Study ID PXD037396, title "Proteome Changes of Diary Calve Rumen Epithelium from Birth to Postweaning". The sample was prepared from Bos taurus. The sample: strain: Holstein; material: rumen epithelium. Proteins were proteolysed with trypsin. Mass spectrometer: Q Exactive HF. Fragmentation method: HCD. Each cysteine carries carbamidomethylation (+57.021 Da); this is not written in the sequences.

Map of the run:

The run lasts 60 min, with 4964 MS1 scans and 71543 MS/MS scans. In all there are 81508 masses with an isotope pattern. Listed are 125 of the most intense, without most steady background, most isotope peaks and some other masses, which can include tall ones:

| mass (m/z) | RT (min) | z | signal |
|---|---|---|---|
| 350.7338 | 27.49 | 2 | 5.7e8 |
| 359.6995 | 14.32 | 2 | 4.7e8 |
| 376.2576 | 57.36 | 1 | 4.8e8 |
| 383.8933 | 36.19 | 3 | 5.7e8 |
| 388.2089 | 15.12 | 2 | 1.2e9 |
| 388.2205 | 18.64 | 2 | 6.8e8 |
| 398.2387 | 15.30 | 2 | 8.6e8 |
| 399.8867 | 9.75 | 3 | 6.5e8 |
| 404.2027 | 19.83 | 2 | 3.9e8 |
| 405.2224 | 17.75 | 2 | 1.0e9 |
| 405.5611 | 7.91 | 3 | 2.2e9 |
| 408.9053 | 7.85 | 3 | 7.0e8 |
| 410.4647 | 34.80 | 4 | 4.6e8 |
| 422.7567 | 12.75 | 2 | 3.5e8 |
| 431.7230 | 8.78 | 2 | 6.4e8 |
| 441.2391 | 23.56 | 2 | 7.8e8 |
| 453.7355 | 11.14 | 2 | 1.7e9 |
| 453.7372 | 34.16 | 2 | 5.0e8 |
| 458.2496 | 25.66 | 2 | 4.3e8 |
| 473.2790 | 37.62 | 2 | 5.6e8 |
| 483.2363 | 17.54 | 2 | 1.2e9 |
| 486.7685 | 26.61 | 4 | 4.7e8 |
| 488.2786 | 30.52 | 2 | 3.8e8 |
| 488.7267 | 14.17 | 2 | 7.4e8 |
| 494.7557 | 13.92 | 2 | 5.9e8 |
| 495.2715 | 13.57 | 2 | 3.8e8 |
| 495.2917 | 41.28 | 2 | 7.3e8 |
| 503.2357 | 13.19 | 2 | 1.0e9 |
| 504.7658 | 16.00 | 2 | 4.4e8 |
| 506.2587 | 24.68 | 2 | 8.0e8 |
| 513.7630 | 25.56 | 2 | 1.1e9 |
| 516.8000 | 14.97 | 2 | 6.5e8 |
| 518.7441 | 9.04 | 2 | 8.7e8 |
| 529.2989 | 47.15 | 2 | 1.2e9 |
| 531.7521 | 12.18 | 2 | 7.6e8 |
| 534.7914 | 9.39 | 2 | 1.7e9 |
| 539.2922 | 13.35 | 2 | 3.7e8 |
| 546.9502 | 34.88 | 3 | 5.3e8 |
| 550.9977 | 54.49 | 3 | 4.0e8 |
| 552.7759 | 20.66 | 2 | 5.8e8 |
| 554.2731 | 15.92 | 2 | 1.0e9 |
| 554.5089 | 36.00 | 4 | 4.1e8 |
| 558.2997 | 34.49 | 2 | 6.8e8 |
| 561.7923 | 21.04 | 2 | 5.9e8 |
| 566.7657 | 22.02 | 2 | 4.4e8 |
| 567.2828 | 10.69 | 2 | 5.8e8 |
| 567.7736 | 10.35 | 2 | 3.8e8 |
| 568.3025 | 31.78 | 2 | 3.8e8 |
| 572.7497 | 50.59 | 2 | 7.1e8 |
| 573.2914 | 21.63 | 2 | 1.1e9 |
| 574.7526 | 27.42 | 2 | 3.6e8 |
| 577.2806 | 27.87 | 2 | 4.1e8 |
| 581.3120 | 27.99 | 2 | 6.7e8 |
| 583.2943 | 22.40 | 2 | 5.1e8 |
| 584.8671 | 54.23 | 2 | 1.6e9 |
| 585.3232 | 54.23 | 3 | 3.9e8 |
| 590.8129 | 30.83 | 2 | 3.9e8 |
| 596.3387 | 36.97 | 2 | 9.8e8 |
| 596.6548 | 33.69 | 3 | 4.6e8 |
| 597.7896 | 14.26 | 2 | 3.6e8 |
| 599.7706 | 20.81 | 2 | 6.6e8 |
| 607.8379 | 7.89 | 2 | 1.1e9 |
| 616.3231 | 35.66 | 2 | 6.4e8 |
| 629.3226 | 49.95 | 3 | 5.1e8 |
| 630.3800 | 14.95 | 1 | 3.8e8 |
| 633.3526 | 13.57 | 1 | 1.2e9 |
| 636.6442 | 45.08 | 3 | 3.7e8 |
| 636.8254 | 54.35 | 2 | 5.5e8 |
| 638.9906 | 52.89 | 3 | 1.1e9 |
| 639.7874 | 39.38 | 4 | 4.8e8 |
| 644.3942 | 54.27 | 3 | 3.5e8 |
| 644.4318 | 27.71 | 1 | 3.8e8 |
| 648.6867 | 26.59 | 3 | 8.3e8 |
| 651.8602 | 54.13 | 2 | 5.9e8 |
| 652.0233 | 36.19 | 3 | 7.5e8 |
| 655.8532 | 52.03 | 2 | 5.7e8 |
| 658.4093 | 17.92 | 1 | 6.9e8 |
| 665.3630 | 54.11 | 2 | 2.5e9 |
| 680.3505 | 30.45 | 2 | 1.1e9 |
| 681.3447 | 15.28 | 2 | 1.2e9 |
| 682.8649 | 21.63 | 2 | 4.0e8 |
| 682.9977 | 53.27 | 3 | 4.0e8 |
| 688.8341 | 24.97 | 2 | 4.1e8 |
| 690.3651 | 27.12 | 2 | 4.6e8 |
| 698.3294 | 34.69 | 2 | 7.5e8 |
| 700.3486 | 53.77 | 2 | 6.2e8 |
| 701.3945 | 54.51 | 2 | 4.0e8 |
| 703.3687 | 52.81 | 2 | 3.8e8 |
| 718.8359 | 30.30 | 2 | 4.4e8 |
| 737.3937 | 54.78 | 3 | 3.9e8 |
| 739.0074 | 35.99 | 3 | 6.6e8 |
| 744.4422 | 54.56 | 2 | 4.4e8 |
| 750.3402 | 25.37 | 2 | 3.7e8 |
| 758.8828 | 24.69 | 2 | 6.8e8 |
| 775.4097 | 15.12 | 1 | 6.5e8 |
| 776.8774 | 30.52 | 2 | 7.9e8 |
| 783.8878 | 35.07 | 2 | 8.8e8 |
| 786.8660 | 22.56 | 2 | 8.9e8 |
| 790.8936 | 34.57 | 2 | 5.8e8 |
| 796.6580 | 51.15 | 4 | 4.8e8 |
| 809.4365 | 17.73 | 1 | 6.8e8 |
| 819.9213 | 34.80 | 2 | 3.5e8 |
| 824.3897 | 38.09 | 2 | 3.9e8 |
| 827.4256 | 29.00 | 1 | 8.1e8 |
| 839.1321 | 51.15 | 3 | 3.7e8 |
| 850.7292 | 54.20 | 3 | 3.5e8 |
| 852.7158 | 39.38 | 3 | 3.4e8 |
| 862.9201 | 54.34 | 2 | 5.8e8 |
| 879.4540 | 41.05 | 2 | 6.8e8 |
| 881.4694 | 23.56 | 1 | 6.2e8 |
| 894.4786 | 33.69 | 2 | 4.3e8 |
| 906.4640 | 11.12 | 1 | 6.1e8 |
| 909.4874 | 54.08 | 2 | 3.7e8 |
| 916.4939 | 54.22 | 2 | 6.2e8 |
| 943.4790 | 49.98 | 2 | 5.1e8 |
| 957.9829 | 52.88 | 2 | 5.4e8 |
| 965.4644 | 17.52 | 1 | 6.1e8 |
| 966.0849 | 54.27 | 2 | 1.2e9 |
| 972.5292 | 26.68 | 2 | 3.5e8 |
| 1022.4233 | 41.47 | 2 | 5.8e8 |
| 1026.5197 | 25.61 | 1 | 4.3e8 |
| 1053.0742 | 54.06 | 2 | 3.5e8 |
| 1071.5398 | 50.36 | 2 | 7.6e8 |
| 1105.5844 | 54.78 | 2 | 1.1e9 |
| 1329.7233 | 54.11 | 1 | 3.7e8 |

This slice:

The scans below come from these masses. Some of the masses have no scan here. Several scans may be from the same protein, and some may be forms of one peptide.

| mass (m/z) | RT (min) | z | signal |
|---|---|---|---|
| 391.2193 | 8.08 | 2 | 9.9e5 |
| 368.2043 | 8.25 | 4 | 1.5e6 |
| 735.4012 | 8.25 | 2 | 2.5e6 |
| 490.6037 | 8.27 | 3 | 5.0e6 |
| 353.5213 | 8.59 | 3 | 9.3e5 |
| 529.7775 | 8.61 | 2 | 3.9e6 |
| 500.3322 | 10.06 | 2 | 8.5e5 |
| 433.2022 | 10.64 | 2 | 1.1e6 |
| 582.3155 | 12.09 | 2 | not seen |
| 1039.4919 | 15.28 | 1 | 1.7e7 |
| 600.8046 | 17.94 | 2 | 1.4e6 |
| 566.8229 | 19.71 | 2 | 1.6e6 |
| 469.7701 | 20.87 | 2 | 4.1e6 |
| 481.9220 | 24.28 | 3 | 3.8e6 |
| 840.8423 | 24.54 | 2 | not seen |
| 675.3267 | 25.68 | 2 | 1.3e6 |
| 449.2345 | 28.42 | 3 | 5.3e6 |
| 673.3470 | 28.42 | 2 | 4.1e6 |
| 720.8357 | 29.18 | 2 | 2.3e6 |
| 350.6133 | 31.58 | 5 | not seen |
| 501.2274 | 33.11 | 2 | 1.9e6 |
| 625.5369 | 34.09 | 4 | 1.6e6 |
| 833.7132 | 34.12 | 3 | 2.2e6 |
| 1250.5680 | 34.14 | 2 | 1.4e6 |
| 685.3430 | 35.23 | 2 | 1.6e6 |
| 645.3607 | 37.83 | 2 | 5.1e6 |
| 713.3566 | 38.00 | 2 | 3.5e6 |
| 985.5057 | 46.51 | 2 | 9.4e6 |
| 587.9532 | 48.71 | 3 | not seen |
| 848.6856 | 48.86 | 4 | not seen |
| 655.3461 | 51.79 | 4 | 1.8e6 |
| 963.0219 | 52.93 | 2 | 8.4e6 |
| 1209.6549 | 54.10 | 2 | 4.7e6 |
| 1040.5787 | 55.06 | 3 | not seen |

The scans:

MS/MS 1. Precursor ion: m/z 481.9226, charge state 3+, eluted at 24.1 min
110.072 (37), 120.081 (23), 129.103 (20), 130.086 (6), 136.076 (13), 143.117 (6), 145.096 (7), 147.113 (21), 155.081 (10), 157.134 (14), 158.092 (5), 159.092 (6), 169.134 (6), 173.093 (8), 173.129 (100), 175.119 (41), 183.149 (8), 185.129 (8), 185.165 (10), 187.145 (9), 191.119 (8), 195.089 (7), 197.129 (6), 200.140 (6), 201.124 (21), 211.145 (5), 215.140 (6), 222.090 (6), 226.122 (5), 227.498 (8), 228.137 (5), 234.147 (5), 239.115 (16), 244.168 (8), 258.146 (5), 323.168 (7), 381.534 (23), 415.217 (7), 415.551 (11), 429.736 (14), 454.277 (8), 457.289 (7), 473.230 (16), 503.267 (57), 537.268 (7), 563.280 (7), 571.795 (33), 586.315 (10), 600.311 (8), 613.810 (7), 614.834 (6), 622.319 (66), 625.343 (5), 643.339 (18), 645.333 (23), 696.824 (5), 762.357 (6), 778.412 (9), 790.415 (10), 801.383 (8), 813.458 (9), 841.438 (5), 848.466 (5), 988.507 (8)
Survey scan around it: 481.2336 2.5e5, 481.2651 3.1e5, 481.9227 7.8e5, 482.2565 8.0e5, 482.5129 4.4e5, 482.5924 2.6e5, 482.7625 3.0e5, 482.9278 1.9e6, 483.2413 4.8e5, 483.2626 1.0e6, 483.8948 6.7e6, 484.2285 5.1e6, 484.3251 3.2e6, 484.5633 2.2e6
Peak annotations: y1 +R (175.119), y3^2 +FE (226.122), y5 +PP (645.333), y5^2 (323.168), y7^2 +GR (429.736), y8^2 +F (503.267), y9^2 +H (571.795), y9^3 (381.534), y10^2 +T (622.319), y10^3 (415.217), b2 +SI (201.124), y1-NH3 (158.092), y7-NH3 (841.438), y8-NH3 (988.507), y9-NH3^2 (563.280), y10-NH3^2 (613.810), a2 (173.129), int IT-CO (187.145), int IT-H2O (197.129), int IT (215.140), int TH (239.115), imm. H (110.072), imm. F (120.081)
Call: SITHFGRPPFER (very high)
Source protein: NAD(P)H oxidase (H2O2-forming) (DUOX2, E1BMS3)

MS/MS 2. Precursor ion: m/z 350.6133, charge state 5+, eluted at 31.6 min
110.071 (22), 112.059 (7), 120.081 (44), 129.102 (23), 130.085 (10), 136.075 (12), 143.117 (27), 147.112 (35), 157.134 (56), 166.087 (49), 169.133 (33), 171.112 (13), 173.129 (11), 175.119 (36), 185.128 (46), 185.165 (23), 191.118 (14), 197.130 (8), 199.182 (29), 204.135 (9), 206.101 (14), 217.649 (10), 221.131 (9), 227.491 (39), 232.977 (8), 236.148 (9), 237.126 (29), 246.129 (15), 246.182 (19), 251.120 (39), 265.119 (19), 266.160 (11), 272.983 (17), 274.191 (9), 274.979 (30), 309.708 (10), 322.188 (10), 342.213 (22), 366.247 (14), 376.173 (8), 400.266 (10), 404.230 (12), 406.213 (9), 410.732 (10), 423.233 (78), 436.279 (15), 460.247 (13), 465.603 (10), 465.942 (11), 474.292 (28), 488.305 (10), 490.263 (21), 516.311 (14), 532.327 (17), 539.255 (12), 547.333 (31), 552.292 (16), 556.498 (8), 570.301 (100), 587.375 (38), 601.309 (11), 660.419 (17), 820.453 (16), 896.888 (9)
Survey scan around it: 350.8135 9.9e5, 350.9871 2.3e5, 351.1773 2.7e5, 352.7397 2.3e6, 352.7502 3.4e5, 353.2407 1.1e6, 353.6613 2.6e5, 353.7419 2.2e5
Peak annotations: y1 +K (147.112), y3 +RP (400.266), y4 +F (547.333), y5 +L (660.419), y6 +C (820.453), y6^2 (410.732), y11^3 (465.603), b2 +AV (171.112), y1-H2O (129.102), y1-NH3 (130.085), a2 (143.117), imm. H (110.071), imm. F (120.081), y11^3 M+1 (465.942)
Call: AVALHKPVLCLFRPK (very high)
Source protein: 2'-deoxynucleoside 5'-phosphate N-hydrolase 1 (DNPH1, E1BM28)

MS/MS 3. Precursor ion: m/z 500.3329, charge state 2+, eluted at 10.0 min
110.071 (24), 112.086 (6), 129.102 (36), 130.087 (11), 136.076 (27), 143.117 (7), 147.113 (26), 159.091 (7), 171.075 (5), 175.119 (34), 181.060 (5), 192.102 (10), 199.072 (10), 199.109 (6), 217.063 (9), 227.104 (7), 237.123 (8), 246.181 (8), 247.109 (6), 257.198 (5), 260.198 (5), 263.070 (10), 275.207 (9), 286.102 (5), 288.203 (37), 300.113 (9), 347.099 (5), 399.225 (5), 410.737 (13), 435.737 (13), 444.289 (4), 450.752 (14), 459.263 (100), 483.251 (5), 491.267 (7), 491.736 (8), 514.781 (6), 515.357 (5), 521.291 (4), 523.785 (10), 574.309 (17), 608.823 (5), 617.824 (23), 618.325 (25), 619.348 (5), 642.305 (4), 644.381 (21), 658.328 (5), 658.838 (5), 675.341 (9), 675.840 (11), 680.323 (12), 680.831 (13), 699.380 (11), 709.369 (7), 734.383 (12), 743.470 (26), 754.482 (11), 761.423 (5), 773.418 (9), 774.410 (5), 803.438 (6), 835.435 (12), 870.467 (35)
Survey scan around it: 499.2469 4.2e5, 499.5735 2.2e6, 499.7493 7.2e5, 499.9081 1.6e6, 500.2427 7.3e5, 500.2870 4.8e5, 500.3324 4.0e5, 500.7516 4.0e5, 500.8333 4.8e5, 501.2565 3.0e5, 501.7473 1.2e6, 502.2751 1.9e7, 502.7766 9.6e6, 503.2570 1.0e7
Peak annotations: y1 +K (147.113), y2 +V (246.181), y5 +IGV (515.357), y7 +VE (743.470), b2 +KK (257.198), b7 (754.482), y1-H2O (129.102), y1-NH3 (130.087)
Call: KKVEIGVVK (high)
Source protein: NAD(P)H oxidase (H2O2-forming) (DUOX2, E1BMS3)

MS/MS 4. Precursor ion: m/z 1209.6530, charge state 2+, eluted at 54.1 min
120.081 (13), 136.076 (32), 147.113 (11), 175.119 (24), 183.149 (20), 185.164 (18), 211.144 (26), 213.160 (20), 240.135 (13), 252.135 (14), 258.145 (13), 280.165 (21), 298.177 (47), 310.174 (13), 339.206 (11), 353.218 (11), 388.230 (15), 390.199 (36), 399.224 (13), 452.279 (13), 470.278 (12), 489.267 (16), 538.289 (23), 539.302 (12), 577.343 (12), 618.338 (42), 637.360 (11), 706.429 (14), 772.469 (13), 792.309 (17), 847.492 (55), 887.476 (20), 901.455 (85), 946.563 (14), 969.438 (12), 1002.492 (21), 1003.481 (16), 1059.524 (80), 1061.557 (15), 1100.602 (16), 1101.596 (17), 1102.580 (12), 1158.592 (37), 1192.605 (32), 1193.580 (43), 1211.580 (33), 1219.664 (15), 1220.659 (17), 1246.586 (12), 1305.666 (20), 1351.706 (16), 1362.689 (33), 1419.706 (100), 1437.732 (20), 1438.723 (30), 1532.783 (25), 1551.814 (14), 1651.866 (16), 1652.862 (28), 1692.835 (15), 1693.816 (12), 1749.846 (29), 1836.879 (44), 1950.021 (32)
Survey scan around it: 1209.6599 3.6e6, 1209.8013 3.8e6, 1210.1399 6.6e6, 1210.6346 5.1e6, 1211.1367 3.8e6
Peak annotations: y1 +K (147.113), y2 +Y (310.174), y4 +VE (538.289), y5 +V (637.360), y7 +PL (847.492), y8 +V (946.563), y11 +SAD (1219.664), y13 +SM (1437.732), y15 +TL (1651.866), y13-H2O (1419.706), b3-H2O (252.135), int PLS-H2O (280.165), int PLS (298.177), int TPLS (399.224), imm. Y (136.076), y11 M+1 (1220.659), y13 M+1 (1438.723), y15 M+1 (1652.862)
Call: ATPLSPTVTLSMSADVPLVVEYK (high)
Source protein: Proliferating cell nuclear antigen (PCNA, Q3ZBW4)

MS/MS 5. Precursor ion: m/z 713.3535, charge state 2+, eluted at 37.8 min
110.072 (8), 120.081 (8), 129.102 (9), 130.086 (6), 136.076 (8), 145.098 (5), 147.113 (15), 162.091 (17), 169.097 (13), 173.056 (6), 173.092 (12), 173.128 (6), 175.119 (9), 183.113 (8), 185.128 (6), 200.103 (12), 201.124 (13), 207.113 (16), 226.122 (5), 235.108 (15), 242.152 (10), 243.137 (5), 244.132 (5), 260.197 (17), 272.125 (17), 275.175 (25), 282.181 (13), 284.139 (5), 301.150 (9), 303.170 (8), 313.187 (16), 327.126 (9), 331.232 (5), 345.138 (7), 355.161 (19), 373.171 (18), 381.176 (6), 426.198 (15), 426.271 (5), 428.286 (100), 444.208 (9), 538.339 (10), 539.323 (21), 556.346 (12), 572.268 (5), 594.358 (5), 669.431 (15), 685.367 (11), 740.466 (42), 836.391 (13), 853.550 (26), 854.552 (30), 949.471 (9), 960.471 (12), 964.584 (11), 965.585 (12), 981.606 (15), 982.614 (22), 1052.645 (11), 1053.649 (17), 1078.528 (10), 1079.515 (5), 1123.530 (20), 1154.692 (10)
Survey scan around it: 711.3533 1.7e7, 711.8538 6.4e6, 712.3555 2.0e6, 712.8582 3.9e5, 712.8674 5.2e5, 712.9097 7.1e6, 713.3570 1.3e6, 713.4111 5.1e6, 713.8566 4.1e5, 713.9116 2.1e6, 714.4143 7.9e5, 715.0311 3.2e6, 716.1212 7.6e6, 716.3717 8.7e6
Peak annotations: y1 +K (147.113), y7 (836.391), y8 +I (949.471), y9 +E (1078.528), b2 +SF (235.108), y1-H2O (129.102), y1-NH3 (130.086), a2 (207.113), imm. F (120.081)
Call: SFIEISNNCLTK (high)
Source protein: NAD(P)H oxidase (H2O2-forming) (DUOX2, E1BMS3)

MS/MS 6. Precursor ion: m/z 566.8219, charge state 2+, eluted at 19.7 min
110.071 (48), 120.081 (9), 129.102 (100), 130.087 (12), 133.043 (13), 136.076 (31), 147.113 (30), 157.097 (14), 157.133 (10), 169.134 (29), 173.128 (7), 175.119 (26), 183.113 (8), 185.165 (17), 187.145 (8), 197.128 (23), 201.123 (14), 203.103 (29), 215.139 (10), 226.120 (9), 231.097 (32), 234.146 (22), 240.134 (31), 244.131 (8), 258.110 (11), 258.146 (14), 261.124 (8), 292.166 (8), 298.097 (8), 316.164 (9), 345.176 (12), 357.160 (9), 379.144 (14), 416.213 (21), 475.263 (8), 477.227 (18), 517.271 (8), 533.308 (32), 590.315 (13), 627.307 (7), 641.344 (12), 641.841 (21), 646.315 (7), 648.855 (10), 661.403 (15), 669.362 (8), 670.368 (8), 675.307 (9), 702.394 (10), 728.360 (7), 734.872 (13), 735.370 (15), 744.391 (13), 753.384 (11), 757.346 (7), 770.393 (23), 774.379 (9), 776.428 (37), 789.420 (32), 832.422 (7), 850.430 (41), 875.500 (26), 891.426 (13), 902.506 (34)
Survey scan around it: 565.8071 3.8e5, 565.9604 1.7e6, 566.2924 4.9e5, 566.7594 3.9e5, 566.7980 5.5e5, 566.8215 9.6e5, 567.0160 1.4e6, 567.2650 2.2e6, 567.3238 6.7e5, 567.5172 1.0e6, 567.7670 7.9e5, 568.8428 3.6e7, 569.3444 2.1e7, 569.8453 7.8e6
Peak annotations: y1 +K (147.113), y5 (533.308), y6 +K (661.403), y7 +D (776.428), y8 +V (875.500), b3 +GSL (258.146), y1-H2O (129.102), y1-NH3 (130.087), y2-NH3 (201.123), b3-H2O (240.134), imm. F (120.081)
Call: GSLVDKPFAAK (very high)
Source protein: Four and a half LIM domains protein 2 (FHL2, Q2KI95)
Another precursor seems to contribute: TELSNLQTAR [z=2] - y1 (175.119), b2 (231.097), y4 (475.263), y6 (702.394), y7 (789.420), y8 (902.506)

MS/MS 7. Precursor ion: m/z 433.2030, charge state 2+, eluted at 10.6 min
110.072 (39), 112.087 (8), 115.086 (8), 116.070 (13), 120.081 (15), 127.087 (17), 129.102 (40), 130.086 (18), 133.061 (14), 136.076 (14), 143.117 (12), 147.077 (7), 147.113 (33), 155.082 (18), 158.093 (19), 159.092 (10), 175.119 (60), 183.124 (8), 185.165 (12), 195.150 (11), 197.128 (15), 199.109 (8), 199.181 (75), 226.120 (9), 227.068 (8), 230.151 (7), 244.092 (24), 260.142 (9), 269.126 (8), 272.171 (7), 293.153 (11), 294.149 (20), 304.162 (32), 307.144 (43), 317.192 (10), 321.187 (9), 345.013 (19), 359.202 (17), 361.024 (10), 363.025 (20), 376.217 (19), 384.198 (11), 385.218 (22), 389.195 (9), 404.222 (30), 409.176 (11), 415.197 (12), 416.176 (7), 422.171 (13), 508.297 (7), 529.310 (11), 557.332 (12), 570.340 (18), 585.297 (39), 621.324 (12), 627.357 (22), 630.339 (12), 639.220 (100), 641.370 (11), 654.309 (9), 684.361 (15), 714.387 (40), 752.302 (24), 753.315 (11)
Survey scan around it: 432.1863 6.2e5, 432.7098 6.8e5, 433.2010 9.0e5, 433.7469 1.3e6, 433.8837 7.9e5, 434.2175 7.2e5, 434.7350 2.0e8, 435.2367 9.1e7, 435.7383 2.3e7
Peak annotations: y1 +K (147.113), y2 +C (307.144), y3 +D (422.171), y5 +GC (639.220), y6 +I (752.302), y1-H2O (129.102), y1-NH3 (130.086), a2 (199.181)
Call: LIGCDCK (high)
Source protein: Four and a half LIM domains protein 2 (FHL2, Q2KI95)

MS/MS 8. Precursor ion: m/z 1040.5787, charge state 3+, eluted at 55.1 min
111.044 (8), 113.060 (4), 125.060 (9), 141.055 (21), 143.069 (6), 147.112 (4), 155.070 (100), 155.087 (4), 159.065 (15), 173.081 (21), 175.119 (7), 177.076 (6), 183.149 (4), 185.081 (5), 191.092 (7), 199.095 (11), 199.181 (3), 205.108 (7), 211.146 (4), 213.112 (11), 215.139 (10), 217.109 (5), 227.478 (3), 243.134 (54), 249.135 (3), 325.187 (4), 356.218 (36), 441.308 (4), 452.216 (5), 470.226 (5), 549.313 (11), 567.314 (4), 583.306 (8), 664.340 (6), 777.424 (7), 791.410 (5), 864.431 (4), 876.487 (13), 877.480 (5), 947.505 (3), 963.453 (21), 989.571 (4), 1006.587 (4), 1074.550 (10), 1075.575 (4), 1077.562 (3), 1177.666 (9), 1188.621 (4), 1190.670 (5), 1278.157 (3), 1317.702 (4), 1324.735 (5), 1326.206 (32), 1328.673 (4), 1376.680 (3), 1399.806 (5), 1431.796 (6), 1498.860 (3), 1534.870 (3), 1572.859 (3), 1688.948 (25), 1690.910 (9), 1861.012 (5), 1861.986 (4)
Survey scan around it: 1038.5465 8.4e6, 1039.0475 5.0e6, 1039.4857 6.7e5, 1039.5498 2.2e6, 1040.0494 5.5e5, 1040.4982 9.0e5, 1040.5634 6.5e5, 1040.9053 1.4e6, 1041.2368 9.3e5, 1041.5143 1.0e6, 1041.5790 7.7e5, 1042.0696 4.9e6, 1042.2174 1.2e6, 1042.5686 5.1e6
Peak annotations: y1 +R (175.119), y4 +QFV (549.313), y5 +D (664.340), y6 +L (777.424), y7 +V (876.487), y8 +I (989.571), y10 +ST (1177.666), y11 +F (1324.735), y13 +PL (1534.870), y15 +PG (1688.948), y17 +GD (1861.012), y25^2 (1326.206), b2 +LE (243.134), b3 +L (356.218), y25-NH3^2 (1317.702), a2 (215.139), int LPGG (325.187), int PGGLLE (567.314)
Call: LELLPGGLLESHGDPGPLFSTIVLDQFVR (high)
Source protein: NAD(P)H oxidase (H2O2-forming) (DUOX2, E1BMS3)

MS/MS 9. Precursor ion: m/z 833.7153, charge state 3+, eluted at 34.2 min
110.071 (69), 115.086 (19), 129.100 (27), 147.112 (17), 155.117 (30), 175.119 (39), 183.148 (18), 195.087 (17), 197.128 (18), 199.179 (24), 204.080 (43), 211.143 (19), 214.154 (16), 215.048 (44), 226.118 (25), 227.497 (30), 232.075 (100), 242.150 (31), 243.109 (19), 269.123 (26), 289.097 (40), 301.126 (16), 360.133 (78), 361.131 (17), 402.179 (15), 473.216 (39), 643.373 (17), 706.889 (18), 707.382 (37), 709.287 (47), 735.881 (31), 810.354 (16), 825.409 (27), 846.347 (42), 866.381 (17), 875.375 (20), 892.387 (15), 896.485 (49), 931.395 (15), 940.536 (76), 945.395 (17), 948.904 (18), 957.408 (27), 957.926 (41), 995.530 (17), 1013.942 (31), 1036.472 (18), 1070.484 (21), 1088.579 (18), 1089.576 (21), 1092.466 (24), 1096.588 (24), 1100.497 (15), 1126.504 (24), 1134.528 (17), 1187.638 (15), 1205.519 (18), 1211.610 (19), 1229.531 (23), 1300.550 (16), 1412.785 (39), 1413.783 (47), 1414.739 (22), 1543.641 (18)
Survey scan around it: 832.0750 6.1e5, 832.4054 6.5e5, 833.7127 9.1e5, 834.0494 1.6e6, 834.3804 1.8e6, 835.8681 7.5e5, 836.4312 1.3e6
Peak annotations: y5 (709.287), y6 +H (846.347), y7 +V (945.395), y8 +F (1092.466), y9 +H (1229.531), y10 +A (1300.550), y12 +DQ (1543.641), y15^2 +NQQ (957.408), y16^2 +I (1013.942), y17^2 +L (1070.484), y18^2 +Q (1134.528), b2 +AC (232.075), b3 +Q (360.133), b4 +L (473.216), y15-NH3^2 (948.904), y19-H2O^2 (1205.519), a2 (204.080), int CQL (402.179), imm. H (110.071)
Call: ACQLINQQDQAHFVHHYENF (high)
Source protein: NAD(P)H oxidase (H2O2-forming) (DUOX2, E1BMS3)

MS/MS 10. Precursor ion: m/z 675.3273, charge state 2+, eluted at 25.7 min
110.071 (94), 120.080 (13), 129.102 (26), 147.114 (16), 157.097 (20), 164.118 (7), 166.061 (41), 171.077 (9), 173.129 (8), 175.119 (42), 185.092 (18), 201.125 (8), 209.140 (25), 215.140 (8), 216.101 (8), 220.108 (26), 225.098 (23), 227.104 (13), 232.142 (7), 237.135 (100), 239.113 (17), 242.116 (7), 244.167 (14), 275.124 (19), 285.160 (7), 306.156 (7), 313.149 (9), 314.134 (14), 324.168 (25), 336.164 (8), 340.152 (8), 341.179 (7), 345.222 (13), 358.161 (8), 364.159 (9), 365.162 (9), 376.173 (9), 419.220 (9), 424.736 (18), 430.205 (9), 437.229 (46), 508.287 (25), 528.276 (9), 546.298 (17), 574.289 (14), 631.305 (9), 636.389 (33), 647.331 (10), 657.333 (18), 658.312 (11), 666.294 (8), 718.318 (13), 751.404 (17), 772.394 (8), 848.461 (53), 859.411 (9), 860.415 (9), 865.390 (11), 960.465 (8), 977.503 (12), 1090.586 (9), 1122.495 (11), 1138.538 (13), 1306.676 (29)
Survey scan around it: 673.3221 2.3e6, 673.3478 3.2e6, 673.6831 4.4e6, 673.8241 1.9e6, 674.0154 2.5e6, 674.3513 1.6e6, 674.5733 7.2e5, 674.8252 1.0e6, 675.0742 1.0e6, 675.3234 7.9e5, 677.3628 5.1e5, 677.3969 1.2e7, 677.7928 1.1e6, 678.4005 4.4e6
Peak annotations: y1 +R (175.119), y2 +G (232.142), y6 (718.318), y7 +F (865.390), y9 +AW (1122.495), b7-NH3 (859.411), b7-NH3^2 (430.205), imm. F (120.080), b7-NH3 M+1 (860.415)
Call: KVAWFDQ(deam)QNGR (very low) / KVAWFDQQN(deam)GR (very low) / KVAWFDQQ(deam)NGR (very low)
Source protein: H1.10 linker histone (H1-10, F1MMU4), if the peptide is right

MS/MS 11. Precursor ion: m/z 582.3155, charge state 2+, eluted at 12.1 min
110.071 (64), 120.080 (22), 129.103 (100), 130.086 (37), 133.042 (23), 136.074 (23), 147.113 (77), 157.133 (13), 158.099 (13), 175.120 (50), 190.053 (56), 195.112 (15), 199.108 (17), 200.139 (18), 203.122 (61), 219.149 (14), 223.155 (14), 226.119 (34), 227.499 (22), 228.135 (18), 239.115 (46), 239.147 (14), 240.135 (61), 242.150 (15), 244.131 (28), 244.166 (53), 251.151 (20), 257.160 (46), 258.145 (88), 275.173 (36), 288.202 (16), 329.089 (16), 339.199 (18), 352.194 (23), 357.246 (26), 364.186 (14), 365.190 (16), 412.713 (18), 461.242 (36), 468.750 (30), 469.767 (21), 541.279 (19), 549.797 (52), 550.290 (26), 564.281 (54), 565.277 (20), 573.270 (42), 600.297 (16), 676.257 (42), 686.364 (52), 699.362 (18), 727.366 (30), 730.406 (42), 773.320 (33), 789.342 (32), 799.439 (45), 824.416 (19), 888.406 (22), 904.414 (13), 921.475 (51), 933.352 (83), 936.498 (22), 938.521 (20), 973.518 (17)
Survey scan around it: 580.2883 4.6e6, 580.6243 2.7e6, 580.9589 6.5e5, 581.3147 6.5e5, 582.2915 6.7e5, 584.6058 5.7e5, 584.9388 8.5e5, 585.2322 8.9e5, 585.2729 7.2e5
Peak annotations: y1 +R (175.120), y5 (573.270), y6 +I (686.364), y7 +L (799.439), y8 +H (936.498), y8^2 (468.750), b2 +NL (228.135), b3 +H (365.190), b4-NH3 (461.242), a2 (200.139), imm. H (110.071)
Call: NLHLISSHSR (very high)
Source protein: Tubulin-specific chaperone D (TBCD, Q28205)

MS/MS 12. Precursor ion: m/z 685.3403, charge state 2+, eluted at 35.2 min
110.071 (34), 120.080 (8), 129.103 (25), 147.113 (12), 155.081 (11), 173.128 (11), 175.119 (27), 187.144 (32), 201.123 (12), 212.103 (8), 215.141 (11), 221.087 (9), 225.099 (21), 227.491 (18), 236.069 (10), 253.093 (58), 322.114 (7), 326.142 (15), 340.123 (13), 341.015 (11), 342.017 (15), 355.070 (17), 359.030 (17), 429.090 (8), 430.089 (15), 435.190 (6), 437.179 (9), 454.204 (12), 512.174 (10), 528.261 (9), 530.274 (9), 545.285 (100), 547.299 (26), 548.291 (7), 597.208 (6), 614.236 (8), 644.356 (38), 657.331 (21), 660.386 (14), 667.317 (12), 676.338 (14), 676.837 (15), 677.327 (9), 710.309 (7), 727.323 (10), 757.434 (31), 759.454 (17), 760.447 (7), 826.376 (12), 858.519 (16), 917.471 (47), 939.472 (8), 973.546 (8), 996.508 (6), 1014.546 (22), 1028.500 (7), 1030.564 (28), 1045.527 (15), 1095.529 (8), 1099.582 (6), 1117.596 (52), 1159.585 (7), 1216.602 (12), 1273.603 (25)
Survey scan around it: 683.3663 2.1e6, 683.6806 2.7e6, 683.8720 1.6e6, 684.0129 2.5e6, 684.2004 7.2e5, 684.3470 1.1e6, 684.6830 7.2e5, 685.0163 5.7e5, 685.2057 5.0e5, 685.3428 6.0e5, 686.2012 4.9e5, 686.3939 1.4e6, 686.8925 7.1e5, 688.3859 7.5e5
Peak annotations: y1 +R (175.119), y4 +PFQ (547.299), y5 +L (660.386), y6 +V (759.454), y7 +V (858.519), y8 +D (973.546), y9 +G (1030.564), y10 +S (1117.596), b2 +DH (253.093), b3 +S (340.123), b5 +GD (512.174), b7 +VV (710.309), y4-NH3 (530.274), y10-H2O (1099.582), b3-H2O (322.114), a2 (225.099), prec-H2O^2 (676.338), prec-NH3^2 (676.837), imm. H (110.071), imm. F (120.080)
Call: DHSGDVVLPFQR (high)
Source protein: NAD(P)H oxidase (H2O2-forming) (DUOX2, E1BMS3)

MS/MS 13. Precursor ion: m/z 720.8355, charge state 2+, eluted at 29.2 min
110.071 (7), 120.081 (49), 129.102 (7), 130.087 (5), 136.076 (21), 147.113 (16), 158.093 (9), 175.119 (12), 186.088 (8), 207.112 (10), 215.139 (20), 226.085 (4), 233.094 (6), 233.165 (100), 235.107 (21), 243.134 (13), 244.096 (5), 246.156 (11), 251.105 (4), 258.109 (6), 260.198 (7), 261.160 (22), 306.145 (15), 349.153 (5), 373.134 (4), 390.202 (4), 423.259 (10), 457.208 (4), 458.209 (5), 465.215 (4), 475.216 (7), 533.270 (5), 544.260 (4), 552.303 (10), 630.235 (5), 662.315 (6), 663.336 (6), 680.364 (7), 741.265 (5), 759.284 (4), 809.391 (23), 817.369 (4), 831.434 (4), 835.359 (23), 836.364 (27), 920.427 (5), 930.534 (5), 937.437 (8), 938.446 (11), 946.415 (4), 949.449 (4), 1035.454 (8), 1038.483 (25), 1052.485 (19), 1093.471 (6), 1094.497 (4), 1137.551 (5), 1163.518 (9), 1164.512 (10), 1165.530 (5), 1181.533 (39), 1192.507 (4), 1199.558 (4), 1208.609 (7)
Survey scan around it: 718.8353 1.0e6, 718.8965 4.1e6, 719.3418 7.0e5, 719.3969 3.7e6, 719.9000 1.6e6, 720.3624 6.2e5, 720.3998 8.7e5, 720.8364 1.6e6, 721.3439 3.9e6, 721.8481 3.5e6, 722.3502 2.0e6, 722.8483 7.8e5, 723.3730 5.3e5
Peak annotations: y1 +K (147.113), y4 +SCA (465.215), y8 (835.359), b2 +EI (243.134), y1-H2O (129.102), y1-NH3 (130.087), y11-NH3 (1181.533), b4-H2O (475.216), a2 (215.139), imm. Y (136.076)
Call: EIYSLPTGDSCAK (high)
Source protein: NAD(P)H oxidase (H2O2-forming) (DUOX2, E1BMS3)

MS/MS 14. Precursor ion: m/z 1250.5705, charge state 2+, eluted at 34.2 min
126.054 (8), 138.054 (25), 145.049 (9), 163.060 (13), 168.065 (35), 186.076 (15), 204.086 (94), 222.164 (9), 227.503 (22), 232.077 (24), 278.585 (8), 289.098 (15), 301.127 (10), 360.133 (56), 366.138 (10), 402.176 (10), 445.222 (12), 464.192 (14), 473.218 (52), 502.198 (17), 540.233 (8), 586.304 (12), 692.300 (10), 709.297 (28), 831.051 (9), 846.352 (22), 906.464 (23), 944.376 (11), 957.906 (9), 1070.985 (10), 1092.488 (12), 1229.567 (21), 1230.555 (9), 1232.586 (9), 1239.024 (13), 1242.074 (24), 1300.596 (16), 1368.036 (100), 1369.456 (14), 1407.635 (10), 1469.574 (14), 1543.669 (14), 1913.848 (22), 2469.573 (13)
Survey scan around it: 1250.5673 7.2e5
Peak annotations: y5 (709.297), y6 +H (846.352), y8 +FV (1092.488), y9 +H (1229.567), y10 +A (1300.596), y12 +DQ (1543.669), y15 +NQQ (1913.848), b2 +AC (232.077), b3 +Q (360.133), b4 +L (473.218), b5 +I (586.304), b12 (1407.635), a4 (445.222)
Call: ACQLINQQDQAHFVHHYENF as its M+1 isotope (high)
Source protein: NAD(P)H oxidase (H2O2-forming) (DUOX2, E1BMS3)

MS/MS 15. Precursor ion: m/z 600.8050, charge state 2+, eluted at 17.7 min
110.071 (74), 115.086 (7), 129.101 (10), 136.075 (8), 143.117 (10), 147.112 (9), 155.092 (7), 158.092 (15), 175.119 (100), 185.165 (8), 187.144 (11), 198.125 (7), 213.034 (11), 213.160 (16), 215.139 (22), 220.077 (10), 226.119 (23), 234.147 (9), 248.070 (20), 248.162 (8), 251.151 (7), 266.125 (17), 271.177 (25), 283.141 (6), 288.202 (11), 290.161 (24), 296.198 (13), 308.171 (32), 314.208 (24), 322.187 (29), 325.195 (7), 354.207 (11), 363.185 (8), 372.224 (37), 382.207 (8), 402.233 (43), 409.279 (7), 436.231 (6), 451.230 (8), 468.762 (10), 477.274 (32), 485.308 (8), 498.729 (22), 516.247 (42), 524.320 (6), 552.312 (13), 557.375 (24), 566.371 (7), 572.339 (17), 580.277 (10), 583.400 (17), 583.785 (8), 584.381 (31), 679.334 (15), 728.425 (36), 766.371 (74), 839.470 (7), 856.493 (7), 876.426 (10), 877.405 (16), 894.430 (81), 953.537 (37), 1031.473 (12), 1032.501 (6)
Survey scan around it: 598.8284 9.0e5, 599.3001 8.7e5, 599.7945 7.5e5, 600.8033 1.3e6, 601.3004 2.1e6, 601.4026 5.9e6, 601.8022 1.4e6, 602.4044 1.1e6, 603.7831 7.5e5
Peak annotations: y1 +K (147.112), y2 +S (234.147), y4 +PA (402.233), y6 +GL (572.339), y8 +GV (728.425), y9 +Q (856.493), y10 +P (953.537), y10^2 (477.274), b2 +SC (248.070), y1-H2O (129.101), y9-NH3 (839.470), y10-NH3^2 (468.762), a2 (220.077)
Call: SCPQGVGLPASK (very high)
Source protein: NAD(P)H oxidase (H2O2-forming) (DUOX2, E1BMS3)

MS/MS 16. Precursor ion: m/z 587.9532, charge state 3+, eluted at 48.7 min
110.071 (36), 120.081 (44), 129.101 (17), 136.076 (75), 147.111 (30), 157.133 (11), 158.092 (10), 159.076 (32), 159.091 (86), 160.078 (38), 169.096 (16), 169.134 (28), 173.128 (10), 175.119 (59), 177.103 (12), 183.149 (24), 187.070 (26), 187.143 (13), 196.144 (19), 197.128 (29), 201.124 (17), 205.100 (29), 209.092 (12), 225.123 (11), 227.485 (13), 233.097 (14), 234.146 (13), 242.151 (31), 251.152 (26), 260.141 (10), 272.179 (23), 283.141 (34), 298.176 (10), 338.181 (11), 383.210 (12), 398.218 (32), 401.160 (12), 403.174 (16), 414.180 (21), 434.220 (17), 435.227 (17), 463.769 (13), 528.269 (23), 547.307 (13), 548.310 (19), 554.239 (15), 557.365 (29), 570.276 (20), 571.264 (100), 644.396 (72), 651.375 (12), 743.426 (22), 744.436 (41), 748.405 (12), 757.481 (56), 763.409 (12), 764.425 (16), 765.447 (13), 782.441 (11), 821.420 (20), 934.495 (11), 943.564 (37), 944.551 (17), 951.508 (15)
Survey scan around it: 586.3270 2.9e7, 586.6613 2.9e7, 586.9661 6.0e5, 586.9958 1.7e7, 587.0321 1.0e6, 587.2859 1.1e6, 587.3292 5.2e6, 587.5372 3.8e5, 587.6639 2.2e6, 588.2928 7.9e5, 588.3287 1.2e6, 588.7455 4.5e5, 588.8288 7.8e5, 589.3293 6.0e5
Peak annotations: -
Call: none found

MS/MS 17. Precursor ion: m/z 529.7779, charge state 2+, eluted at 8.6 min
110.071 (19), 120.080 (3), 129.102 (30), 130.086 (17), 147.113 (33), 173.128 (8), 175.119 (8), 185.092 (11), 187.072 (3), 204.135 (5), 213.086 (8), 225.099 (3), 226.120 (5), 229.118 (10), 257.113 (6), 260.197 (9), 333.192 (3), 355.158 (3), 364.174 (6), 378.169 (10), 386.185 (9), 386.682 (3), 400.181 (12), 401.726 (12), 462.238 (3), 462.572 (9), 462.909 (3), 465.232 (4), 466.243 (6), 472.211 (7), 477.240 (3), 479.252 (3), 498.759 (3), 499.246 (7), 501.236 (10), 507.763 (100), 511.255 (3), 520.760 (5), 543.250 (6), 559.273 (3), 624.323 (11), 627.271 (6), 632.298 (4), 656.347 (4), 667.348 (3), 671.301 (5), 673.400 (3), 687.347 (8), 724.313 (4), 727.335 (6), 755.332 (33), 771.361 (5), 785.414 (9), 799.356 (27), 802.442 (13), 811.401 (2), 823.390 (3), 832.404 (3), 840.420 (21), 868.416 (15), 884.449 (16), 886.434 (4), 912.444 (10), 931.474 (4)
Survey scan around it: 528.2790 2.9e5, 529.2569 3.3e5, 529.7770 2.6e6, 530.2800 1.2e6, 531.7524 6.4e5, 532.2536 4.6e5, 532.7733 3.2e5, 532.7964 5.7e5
Peak annotations: y1 +K (147.113), y2 +I (260.197), b2 +QP (226.120), b3 +E (355.158), b4 +R (511.255), b5 +C (671.301), b6 +Q (799.356), b6^2 (400.181), b7 +I (912.444), y1-H2O (129.102), y1-NH3 (130.086), y5-NH3 (687.347), a6 (771.361), a7 (884.449), prec-H2O^2 (520.760)
Call: QPERCQIK (very high)
Source protein: PHD finger protein 3 (PHF3, A0AAA9T2E9)

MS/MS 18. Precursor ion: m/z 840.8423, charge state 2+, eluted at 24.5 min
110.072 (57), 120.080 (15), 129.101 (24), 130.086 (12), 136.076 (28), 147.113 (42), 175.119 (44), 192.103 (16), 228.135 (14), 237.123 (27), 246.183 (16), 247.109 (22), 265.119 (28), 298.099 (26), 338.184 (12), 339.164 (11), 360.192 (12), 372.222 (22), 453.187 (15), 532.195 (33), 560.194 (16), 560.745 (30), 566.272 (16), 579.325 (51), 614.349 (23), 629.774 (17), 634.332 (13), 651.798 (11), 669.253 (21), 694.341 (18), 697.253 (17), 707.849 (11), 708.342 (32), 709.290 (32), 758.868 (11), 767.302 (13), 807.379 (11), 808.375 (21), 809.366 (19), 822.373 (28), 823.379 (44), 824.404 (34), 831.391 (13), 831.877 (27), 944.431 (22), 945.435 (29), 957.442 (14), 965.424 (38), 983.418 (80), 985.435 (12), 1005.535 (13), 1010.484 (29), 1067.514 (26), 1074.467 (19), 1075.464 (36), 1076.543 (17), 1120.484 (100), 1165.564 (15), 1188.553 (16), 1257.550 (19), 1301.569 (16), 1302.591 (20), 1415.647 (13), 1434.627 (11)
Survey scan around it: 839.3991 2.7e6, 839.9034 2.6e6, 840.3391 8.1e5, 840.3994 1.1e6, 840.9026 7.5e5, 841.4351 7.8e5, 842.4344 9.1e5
Peak annotations: y1 +R (175.119), y5 (579.325), y6 +D (694.341), y7 +E (823.379), y8 +C (983.418), y9 +H (1120.484), y9^2 (560.745), y10 +H (1257.550), y11^2 +C (709.290), b4 (560.194), b5 +H (697.253), y6-NH3^2 (339.164), y8-H2O (965.424), a4 (532.195), a5 (669.253), imm. H (110.072), imm. F (120.080)
Call: FDCHHCEDSLFGR as its M+1 isotope (very high)
Source protein: Four and a half LIM domains protein 2 (FHL2, Q2KI95)

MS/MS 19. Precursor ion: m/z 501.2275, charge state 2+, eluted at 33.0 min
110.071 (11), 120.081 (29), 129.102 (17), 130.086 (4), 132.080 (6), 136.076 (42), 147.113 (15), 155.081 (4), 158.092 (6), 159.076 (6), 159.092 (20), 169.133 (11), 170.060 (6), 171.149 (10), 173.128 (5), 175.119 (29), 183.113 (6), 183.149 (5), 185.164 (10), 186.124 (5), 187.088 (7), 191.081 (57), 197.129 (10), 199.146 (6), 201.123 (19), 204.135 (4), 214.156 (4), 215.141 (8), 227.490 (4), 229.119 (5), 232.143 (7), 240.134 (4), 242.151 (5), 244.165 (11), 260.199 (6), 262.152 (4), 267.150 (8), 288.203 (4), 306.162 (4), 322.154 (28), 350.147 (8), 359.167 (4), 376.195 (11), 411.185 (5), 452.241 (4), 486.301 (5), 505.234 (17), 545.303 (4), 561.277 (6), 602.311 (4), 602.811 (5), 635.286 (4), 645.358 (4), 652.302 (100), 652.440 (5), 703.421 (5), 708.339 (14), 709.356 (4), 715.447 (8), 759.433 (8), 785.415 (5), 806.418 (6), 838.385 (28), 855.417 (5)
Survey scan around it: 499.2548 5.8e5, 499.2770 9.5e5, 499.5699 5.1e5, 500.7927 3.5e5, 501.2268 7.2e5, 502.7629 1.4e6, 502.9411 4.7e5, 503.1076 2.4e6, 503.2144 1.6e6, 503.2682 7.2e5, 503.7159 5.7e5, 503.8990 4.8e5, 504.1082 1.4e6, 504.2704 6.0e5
Peak annotations: y1 +R (175.119), y2 +S (262.152), y3 +N (376.195), y4 +E (505.234), y5 +F (652.302), y6 +W (838.385), b2 +YW (350.147), y1-NH3 (158.092), y3-NH3 (359.167), y5-NH3 (635.286), y6-NH3^2 (411.185), a2 (322.154), imm. F (120.081), imm. Y (136.076), imm. W (159.092)
Call: YWFENSR (very high)
Source protein: NAD(P)H oxidase (H2O2-forming) (DUOX2, E1BMS3)

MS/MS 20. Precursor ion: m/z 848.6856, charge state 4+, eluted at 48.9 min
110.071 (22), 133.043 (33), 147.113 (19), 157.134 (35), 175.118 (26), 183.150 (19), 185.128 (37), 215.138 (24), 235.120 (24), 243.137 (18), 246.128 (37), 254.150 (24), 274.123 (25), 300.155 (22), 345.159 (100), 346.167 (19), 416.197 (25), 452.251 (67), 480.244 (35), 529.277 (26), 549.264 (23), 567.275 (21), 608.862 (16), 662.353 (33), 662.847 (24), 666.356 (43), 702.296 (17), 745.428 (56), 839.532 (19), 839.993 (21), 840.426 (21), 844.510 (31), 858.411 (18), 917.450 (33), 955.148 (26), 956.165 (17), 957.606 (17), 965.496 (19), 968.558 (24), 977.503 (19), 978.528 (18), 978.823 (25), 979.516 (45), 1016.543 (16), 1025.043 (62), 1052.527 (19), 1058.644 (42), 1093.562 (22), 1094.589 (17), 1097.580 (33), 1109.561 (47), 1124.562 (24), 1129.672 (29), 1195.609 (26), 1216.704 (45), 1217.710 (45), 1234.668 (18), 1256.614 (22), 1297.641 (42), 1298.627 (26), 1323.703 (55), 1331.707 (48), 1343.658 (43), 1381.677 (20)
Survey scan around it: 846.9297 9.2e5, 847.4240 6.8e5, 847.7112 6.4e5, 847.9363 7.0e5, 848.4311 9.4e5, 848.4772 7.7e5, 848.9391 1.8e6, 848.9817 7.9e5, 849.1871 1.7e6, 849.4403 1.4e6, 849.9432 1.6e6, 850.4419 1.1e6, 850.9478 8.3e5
Peak annotations: y1 +R (175.118), y8 (968.558), y9 +E (1097.580), y10 +H (1234.668), y11 +P (1331.707), y11^2 (666.356), y18^2 (1025.043), y19^2 +H (1093.562), y24^3 (917.450), y25^3 +L (955.148), y26^3 +A (978.823), y27^3 +L (1016.543), b2 +IA (185.128), b3 +C (345.159), b5 +LA (529.277), b12 (1343.658), a2 (157.134), int ACLA (416.197), imm. H (110.071), imm. C(cam) (133.043)
Call: IACLALGTNEYHPFTLTSAPHEETLSLHIR (high)
Source protein: NAD(P)H oxidase (H2O2-forming) (DUOX2, E1BMS3)

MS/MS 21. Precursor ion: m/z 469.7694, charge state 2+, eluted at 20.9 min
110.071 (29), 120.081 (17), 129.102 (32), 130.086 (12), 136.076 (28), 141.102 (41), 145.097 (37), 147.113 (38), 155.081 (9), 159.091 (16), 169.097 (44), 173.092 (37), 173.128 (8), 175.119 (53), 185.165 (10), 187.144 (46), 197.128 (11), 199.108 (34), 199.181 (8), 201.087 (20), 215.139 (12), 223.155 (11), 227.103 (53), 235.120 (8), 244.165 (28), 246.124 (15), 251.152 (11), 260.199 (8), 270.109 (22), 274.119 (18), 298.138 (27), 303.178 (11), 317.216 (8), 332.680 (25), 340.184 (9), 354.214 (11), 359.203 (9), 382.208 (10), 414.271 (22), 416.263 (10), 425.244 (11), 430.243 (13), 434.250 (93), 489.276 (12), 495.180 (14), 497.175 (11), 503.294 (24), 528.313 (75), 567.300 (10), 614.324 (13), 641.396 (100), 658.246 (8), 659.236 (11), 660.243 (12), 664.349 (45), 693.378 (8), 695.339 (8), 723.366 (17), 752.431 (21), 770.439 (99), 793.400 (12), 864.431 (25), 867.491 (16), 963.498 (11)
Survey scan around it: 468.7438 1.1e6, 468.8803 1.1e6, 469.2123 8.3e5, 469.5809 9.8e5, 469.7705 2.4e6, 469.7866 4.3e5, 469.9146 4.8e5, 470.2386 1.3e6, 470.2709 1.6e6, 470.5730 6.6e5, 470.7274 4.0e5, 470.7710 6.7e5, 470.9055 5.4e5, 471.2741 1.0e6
Peak annotations: y1 +K (147.113), y2 +L (260.199), y3 +G (317.216), y4 +P (414.271), y6 +GG (528.313), y7 +L (641.396), y8 +E (770.439), y9 +P (867.491), y9^2 (434.250), b2 +AP (169.097), b3 +E (298.138), y1-H2O (129.102), y1-NH3 (130.086), y8-H2O (752.431), y9-H2O^2 (425.244), a2 (141.102), int GP (155.081), int PE-CO (199.108), int PE (227.103), int PEL (340.184)
Call: APELGGPGLK (very high)
Source protein: NAD(P)H oxidase (H2O2-forming) (DUOX2, E1BMS3)
Another precursor seems to contribute: TASWVAEPHAPSR [z=3] - b2 (173.092), y1 (175.119), y3 (359.203), y4 (430.243), y5 (567.300), y6 (664.349), y8 (864.431), y9 (963.498)

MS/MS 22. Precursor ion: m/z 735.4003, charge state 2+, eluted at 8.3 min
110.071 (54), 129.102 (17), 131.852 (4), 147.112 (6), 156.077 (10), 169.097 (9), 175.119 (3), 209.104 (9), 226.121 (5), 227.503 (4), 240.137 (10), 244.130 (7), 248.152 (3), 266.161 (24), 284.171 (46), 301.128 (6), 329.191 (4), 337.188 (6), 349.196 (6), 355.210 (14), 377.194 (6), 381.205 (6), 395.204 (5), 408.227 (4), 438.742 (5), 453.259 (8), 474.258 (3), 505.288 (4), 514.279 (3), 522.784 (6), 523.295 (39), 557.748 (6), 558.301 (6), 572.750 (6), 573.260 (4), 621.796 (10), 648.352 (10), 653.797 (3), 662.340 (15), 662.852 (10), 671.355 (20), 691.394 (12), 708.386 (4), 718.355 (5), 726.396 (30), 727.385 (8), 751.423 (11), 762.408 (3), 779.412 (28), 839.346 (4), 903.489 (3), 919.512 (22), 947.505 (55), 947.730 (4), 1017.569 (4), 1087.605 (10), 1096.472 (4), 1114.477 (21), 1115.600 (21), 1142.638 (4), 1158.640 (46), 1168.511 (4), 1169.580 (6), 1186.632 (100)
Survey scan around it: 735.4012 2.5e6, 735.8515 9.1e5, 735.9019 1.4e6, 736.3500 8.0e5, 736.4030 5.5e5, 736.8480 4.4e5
Peak annotations: y1 +K (147.112), y2 +H (284.171), y3 +A (355.210), y5 +PA (523.295), y7 +PA (691.394), b5 (453.259), b8 +PAS (708.386), b9 +A (779.412), b10^2 +P (438.742), b11 +A (947.505), b11^2 (474.258), b12^2 +P (522.784), b13 +A (1115.600), b13^2 (558.301), b14 +A (1186.632), b15^2 +H (662.340), y1-H2O (129.102), y2-H2O (266.161), y15-H2O^2 (648.352), b9-H2O^2 (381.205), b12-NH3^2 (514.279), a9 (751.423), a11 (919.512), a13 (1087.605), a14 (1158.640), prec-H2O^2 (726.396), int AP (169.097), int AH (209.104), int GAP (226.121), int APA (240.137), int APAP (337.188), int PAAH (377.194), int PAPAA (408.227), imm. H (110.071)
Call: RGAPAPASAPAPAAHK (very high)
Source protein: H1.10 linker histone (H1-10, F1MMU4)

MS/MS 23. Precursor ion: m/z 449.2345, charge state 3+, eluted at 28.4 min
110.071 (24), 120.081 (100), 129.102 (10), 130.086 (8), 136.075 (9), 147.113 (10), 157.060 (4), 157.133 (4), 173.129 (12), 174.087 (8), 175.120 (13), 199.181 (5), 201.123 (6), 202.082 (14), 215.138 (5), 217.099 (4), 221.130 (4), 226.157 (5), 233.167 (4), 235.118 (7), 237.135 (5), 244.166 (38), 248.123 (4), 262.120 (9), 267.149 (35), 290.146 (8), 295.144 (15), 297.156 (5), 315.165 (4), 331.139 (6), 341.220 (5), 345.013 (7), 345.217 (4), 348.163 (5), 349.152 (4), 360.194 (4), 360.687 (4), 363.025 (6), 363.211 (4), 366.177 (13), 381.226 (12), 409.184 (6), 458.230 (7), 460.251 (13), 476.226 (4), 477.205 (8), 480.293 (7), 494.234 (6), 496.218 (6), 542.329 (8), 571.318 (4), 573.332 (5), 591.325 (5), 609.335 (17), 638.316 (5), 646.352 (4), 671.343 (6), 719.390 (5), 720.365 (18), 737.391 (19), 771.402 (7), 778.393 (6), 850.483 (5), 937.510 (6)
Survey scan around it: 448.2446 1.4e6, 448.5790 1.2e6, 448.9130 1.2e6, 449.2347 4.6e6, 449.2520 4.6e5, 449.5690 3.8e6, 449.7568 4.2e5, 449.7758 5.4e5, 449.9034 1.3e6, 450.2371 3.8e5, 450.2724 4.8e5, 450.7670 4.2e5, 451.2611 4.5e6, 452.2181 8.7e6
Peak annotations: y1 +K (147.113), y2 +P (244.166), y3 +H (381.226), y4 +V (480.293), y5 +E (609.335), y6 +Q (737.391), y7 +L (850.483), y8 +S (937.510), b2 +FF (295.144), b3 +N (409.184), b4 +S (496.218), y1-H2O (129.102), y1-NH3 (130.086), y2-H2O (226.157), y3-H2O (363.211), y5-H2O (591.325), y6-H2O (719.390), y6-NH3 (720.365), y6-H2O^2 (360.194), y6-NH3^2 (360.687), y8-H2O^2 (460.251), a2 (267.149), int SL-CO (173.129), int NS-CO (174.087), int SL (201.123), int NS (202.082), int HP (235.118), int VH (237.135), int FN (262.120), int NSL-H2O (297.156), int NSL (315.165), int FNS-H2O (331.139), int FNS (349.152), int EVH (366.177), int QEVH (494.234), imm. H (110.071), imm. F (120.081)
Call: FFNSLQEVHPK (very high)
Source protein: NAD(P)H oxidase (H2O2-forming) (DUOX2, E1BMS3)

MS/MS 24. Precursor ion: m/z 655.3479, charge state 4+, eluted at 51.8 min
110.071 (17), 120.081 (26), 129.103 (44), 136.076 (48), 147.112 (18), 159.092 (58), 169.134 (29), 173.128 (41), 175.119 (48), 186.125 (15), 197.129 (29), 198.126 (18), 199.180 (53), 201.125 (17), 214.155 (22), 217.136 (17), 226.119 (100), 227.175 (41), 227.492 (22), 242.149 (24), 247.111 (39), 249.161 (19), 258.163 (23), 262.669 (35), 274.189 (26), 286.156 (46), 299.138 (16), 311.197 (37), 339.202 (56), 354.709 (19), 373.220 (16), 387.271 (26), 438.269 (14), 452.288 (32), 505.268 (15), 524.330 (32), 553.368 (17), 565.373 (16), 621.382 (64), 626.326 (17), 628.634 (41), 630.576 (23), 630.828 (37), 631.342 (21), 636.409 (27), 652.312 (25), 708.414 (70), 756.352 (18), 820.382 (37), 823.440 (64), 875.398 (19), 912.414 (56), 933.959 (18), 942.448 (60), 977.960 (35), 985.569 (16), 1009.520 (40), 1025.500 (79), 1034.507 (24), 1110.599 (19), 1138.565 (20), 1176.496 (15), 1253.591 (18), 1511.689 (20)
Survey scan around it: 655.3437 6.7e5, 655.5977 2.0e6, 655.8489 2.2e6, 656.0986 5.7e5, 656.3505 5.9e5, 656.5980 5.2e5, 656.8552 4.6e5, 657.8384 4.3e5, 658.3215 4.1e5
Peak annotations: y1 +R (175.119), y2 +V (274.189), y3 +I (387.271), y4 +H (524.330), y4^2 (262.669), y5 +P (621.382), y5^2 (311.197), y6 +S (708.414), y6^2 (354.709), y7 +D (823.440), y8 +W (1009.520), y8^2 (505.268), y9 +E (1138.565), y10 +D (1253.591), y12 +EE (1511.689), y12^2 (756.352), y13^2 +K (820.382), y15^2 +PF (942.448), y15^3 (628.634), y16^2 +A (977.960), y16^3 (652.312), y17^2 +I (1034.507), y21^4 (630.576), b2 +VP (197.129), b4 +QL (438.269), y17-H2O^2 (1025.500), a2 (169.134), int PQ-CO (198.126), int LL-CO (199.180), int QL-CO (214.155), int PQ (226.119), int LL (227.175), int QL (242.149), int PQL (339.202), int PFK (373.220), int PQLL (452.288), int PQLLI (565.373), int PQLLIA (636.409), imm. H (110.071), imm. F (120.081), imm. W (159.092), y21^4 M+1 (630.828)
Call: VPQLLIAPFKEEDEWDSPHIVR (very high)
Source protein: procollagen-proline 4-dioxygenase (P4HA2, F1MJQ4)

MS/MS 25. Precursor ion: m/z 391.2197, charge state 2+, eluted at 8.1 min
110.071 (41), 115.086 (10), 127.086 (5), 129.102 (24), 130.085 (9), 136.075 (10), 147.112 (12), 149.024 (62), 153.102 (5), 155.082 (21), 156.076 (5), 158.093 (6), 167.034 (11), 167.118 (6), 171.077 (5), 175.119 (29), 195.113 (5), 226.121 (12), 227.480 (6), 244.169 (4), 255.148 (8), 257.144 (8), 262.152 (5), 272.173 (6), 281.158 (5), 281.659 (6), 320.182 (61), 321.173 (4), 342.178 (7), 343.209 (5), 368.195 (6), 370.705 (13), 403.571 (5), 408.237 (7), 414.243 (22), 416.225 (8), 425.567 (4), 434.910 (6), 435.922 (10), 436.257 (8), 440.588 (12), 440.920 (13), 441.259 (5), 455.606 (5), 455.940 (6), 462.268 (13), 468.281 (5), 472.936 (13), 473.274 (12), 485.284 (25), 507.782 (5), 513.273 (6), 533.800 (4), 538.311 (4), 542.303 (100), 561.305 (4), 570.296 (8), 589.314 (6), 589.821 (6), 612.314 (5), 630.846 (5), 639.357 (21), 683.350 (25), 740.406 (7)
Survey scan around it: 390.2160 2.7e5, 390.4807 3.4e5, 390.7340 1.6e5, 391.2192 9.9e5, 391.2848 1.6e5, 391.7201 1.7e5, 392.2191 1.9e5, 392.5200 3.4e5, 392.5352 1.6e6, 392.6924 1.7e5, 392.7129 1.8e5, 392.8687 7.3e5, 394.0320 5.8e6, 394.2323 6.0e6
Peak annotations: y1 +R (175.119), y2 +P (272.173), y3 +A (343.209), y4 +A (414.243), y5 +A (485.284), y6 +G (542.303), y7 +P (639.357), y7^2 (320.182), b5 (368.195), y1-NH3 (158.093), y2-NH3 (255.148), b8-H2O (589.314), a2 (115.086), int APG (226.121)
Call: AAPGAAAPR (very high)
Source protein: H1.10 linker histone (H1-10, F1MMU4)

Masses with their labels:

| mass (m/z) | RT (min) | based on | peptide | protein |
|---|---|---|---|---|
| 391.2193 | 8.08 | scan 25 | AAPGAAAPR | H1-10 |
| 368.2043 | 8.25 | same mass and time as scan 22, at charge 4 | RGAPAPASAPAPAAHK | H1-10 |
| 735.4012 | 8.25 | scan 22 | RGAPAPASAPAPAAHK | H1-10 |
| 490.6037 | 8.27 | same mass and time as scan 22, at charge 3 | RGAPAPASAPAPAAHK | H1-10 |
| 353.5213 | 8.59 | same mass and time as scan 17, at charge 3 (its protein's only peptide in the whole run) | QPERCQIK | PHF3 (rests on one peptide) |
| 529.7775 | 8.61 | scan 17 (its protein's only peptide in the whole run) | QPERCQIK | PHF3 (rests on one peptide) |
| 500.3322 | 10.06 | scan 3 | KKVEIGVVK | DUOX2 |
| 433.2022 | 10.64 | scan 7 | LIGCDCK | FHL2 |
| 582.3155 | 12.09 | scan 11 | NLHLISSHSR | TBCD |
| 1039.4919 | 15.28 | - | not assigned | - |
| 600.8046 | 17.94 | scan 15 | SCPQGVGLPASK | DUOX2 |
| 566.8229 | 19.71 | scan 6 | GSLVDKPFAAK | FHL2 |
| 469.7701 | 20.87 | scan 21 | APELGGPGLK | DUOX2 |
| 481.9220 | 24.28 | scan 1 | SITHFGRPPFER | DUOX2 |
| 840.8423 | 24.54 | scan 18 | FDCHHCEDSLFGR as its M+1 isotope | FHL2 |
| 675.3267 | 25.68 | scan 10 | KVAWFDQ(deam)QNGR (only a guess) | H1-10, if the peptide is right |
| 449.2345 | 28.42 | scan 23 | FFNSLQEVHPK | DUOX2 |
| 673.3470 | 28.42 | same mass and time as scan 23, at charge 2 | FFNSLQEVHPK | DUOX2 |
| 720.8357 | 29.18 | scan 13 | EIYSLPTGDSCAK | DUOX2 |
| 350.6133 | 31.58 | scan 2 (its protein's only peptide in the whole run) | AVALHKPVLCLFRPK | DNPH1 (rests on one peptide) |
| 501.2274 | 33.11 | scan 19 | YWFENSR | DUOX2 |
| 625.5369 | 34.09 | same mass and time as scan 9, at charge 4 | ACQLINQQDQAHFVHHYENF | DUOX2 |
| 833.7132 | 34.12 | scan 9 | ACQLINQQDQAHFVHHYENF | DUOX2 |
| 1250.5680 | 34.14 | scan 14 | ACQLINQQDQAHFVHHYENF as its M+1 isotope | DUOX2 |
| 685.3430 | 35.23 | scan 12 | DHSGDVVLPFQR | DUOX2 |
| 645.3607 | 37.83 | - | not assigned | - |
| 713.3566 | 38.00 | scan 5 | SFIEISNNCLTK | DUOX2 |
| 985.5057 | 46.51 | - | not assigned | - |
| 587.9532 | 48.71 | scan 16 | not assigned | - |
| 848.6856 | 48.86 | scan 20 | IACLALGTNEYHPFTLTSAPHEETLSLHIR | DUOX2 |
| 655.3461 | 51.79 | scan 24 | VPQLLIAPFKEEDEWDSPHIVR | P4HA2 |
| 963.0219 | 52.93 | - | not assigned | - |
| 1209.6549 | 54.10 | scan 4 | ATPLSPTVTLSMSADVPLVVEYK | PCNA |
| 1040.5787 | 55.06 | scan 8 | LELLPGGLLESHGDPGPLFSTIVLDQFVR | DUOX2 |

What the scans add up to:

- Scans 1, 3, 5, 8, 9, 12, 13, 14, 15, 19, 20, 21 and 23: 12 peptides of NAD(P)H oxidase (H2O2-forming) (DUOX2, E1BMS3). These scans cover residues 143-154, 482-510, 517-523, 886-897, 972-993, 1265-1273, 1302-1331, 1342-1354, 1483-1505 and 1526-1545 of its 1545 residues.
- Scans 6, 7 and 18: 3 peptides of Four and a half LIM domains protein 2 (FHL2, Q2KI95). These scans cover residues 5-17, 46-52 and 73-83 of its 279 residues.
- Scans 22 and 25: 2 peptides of H1.10 linker histone (H1-10, F1MMU4). These scans cover residues 265-280 and 284-292 of its 350 residues. Scan 10 may belong here too.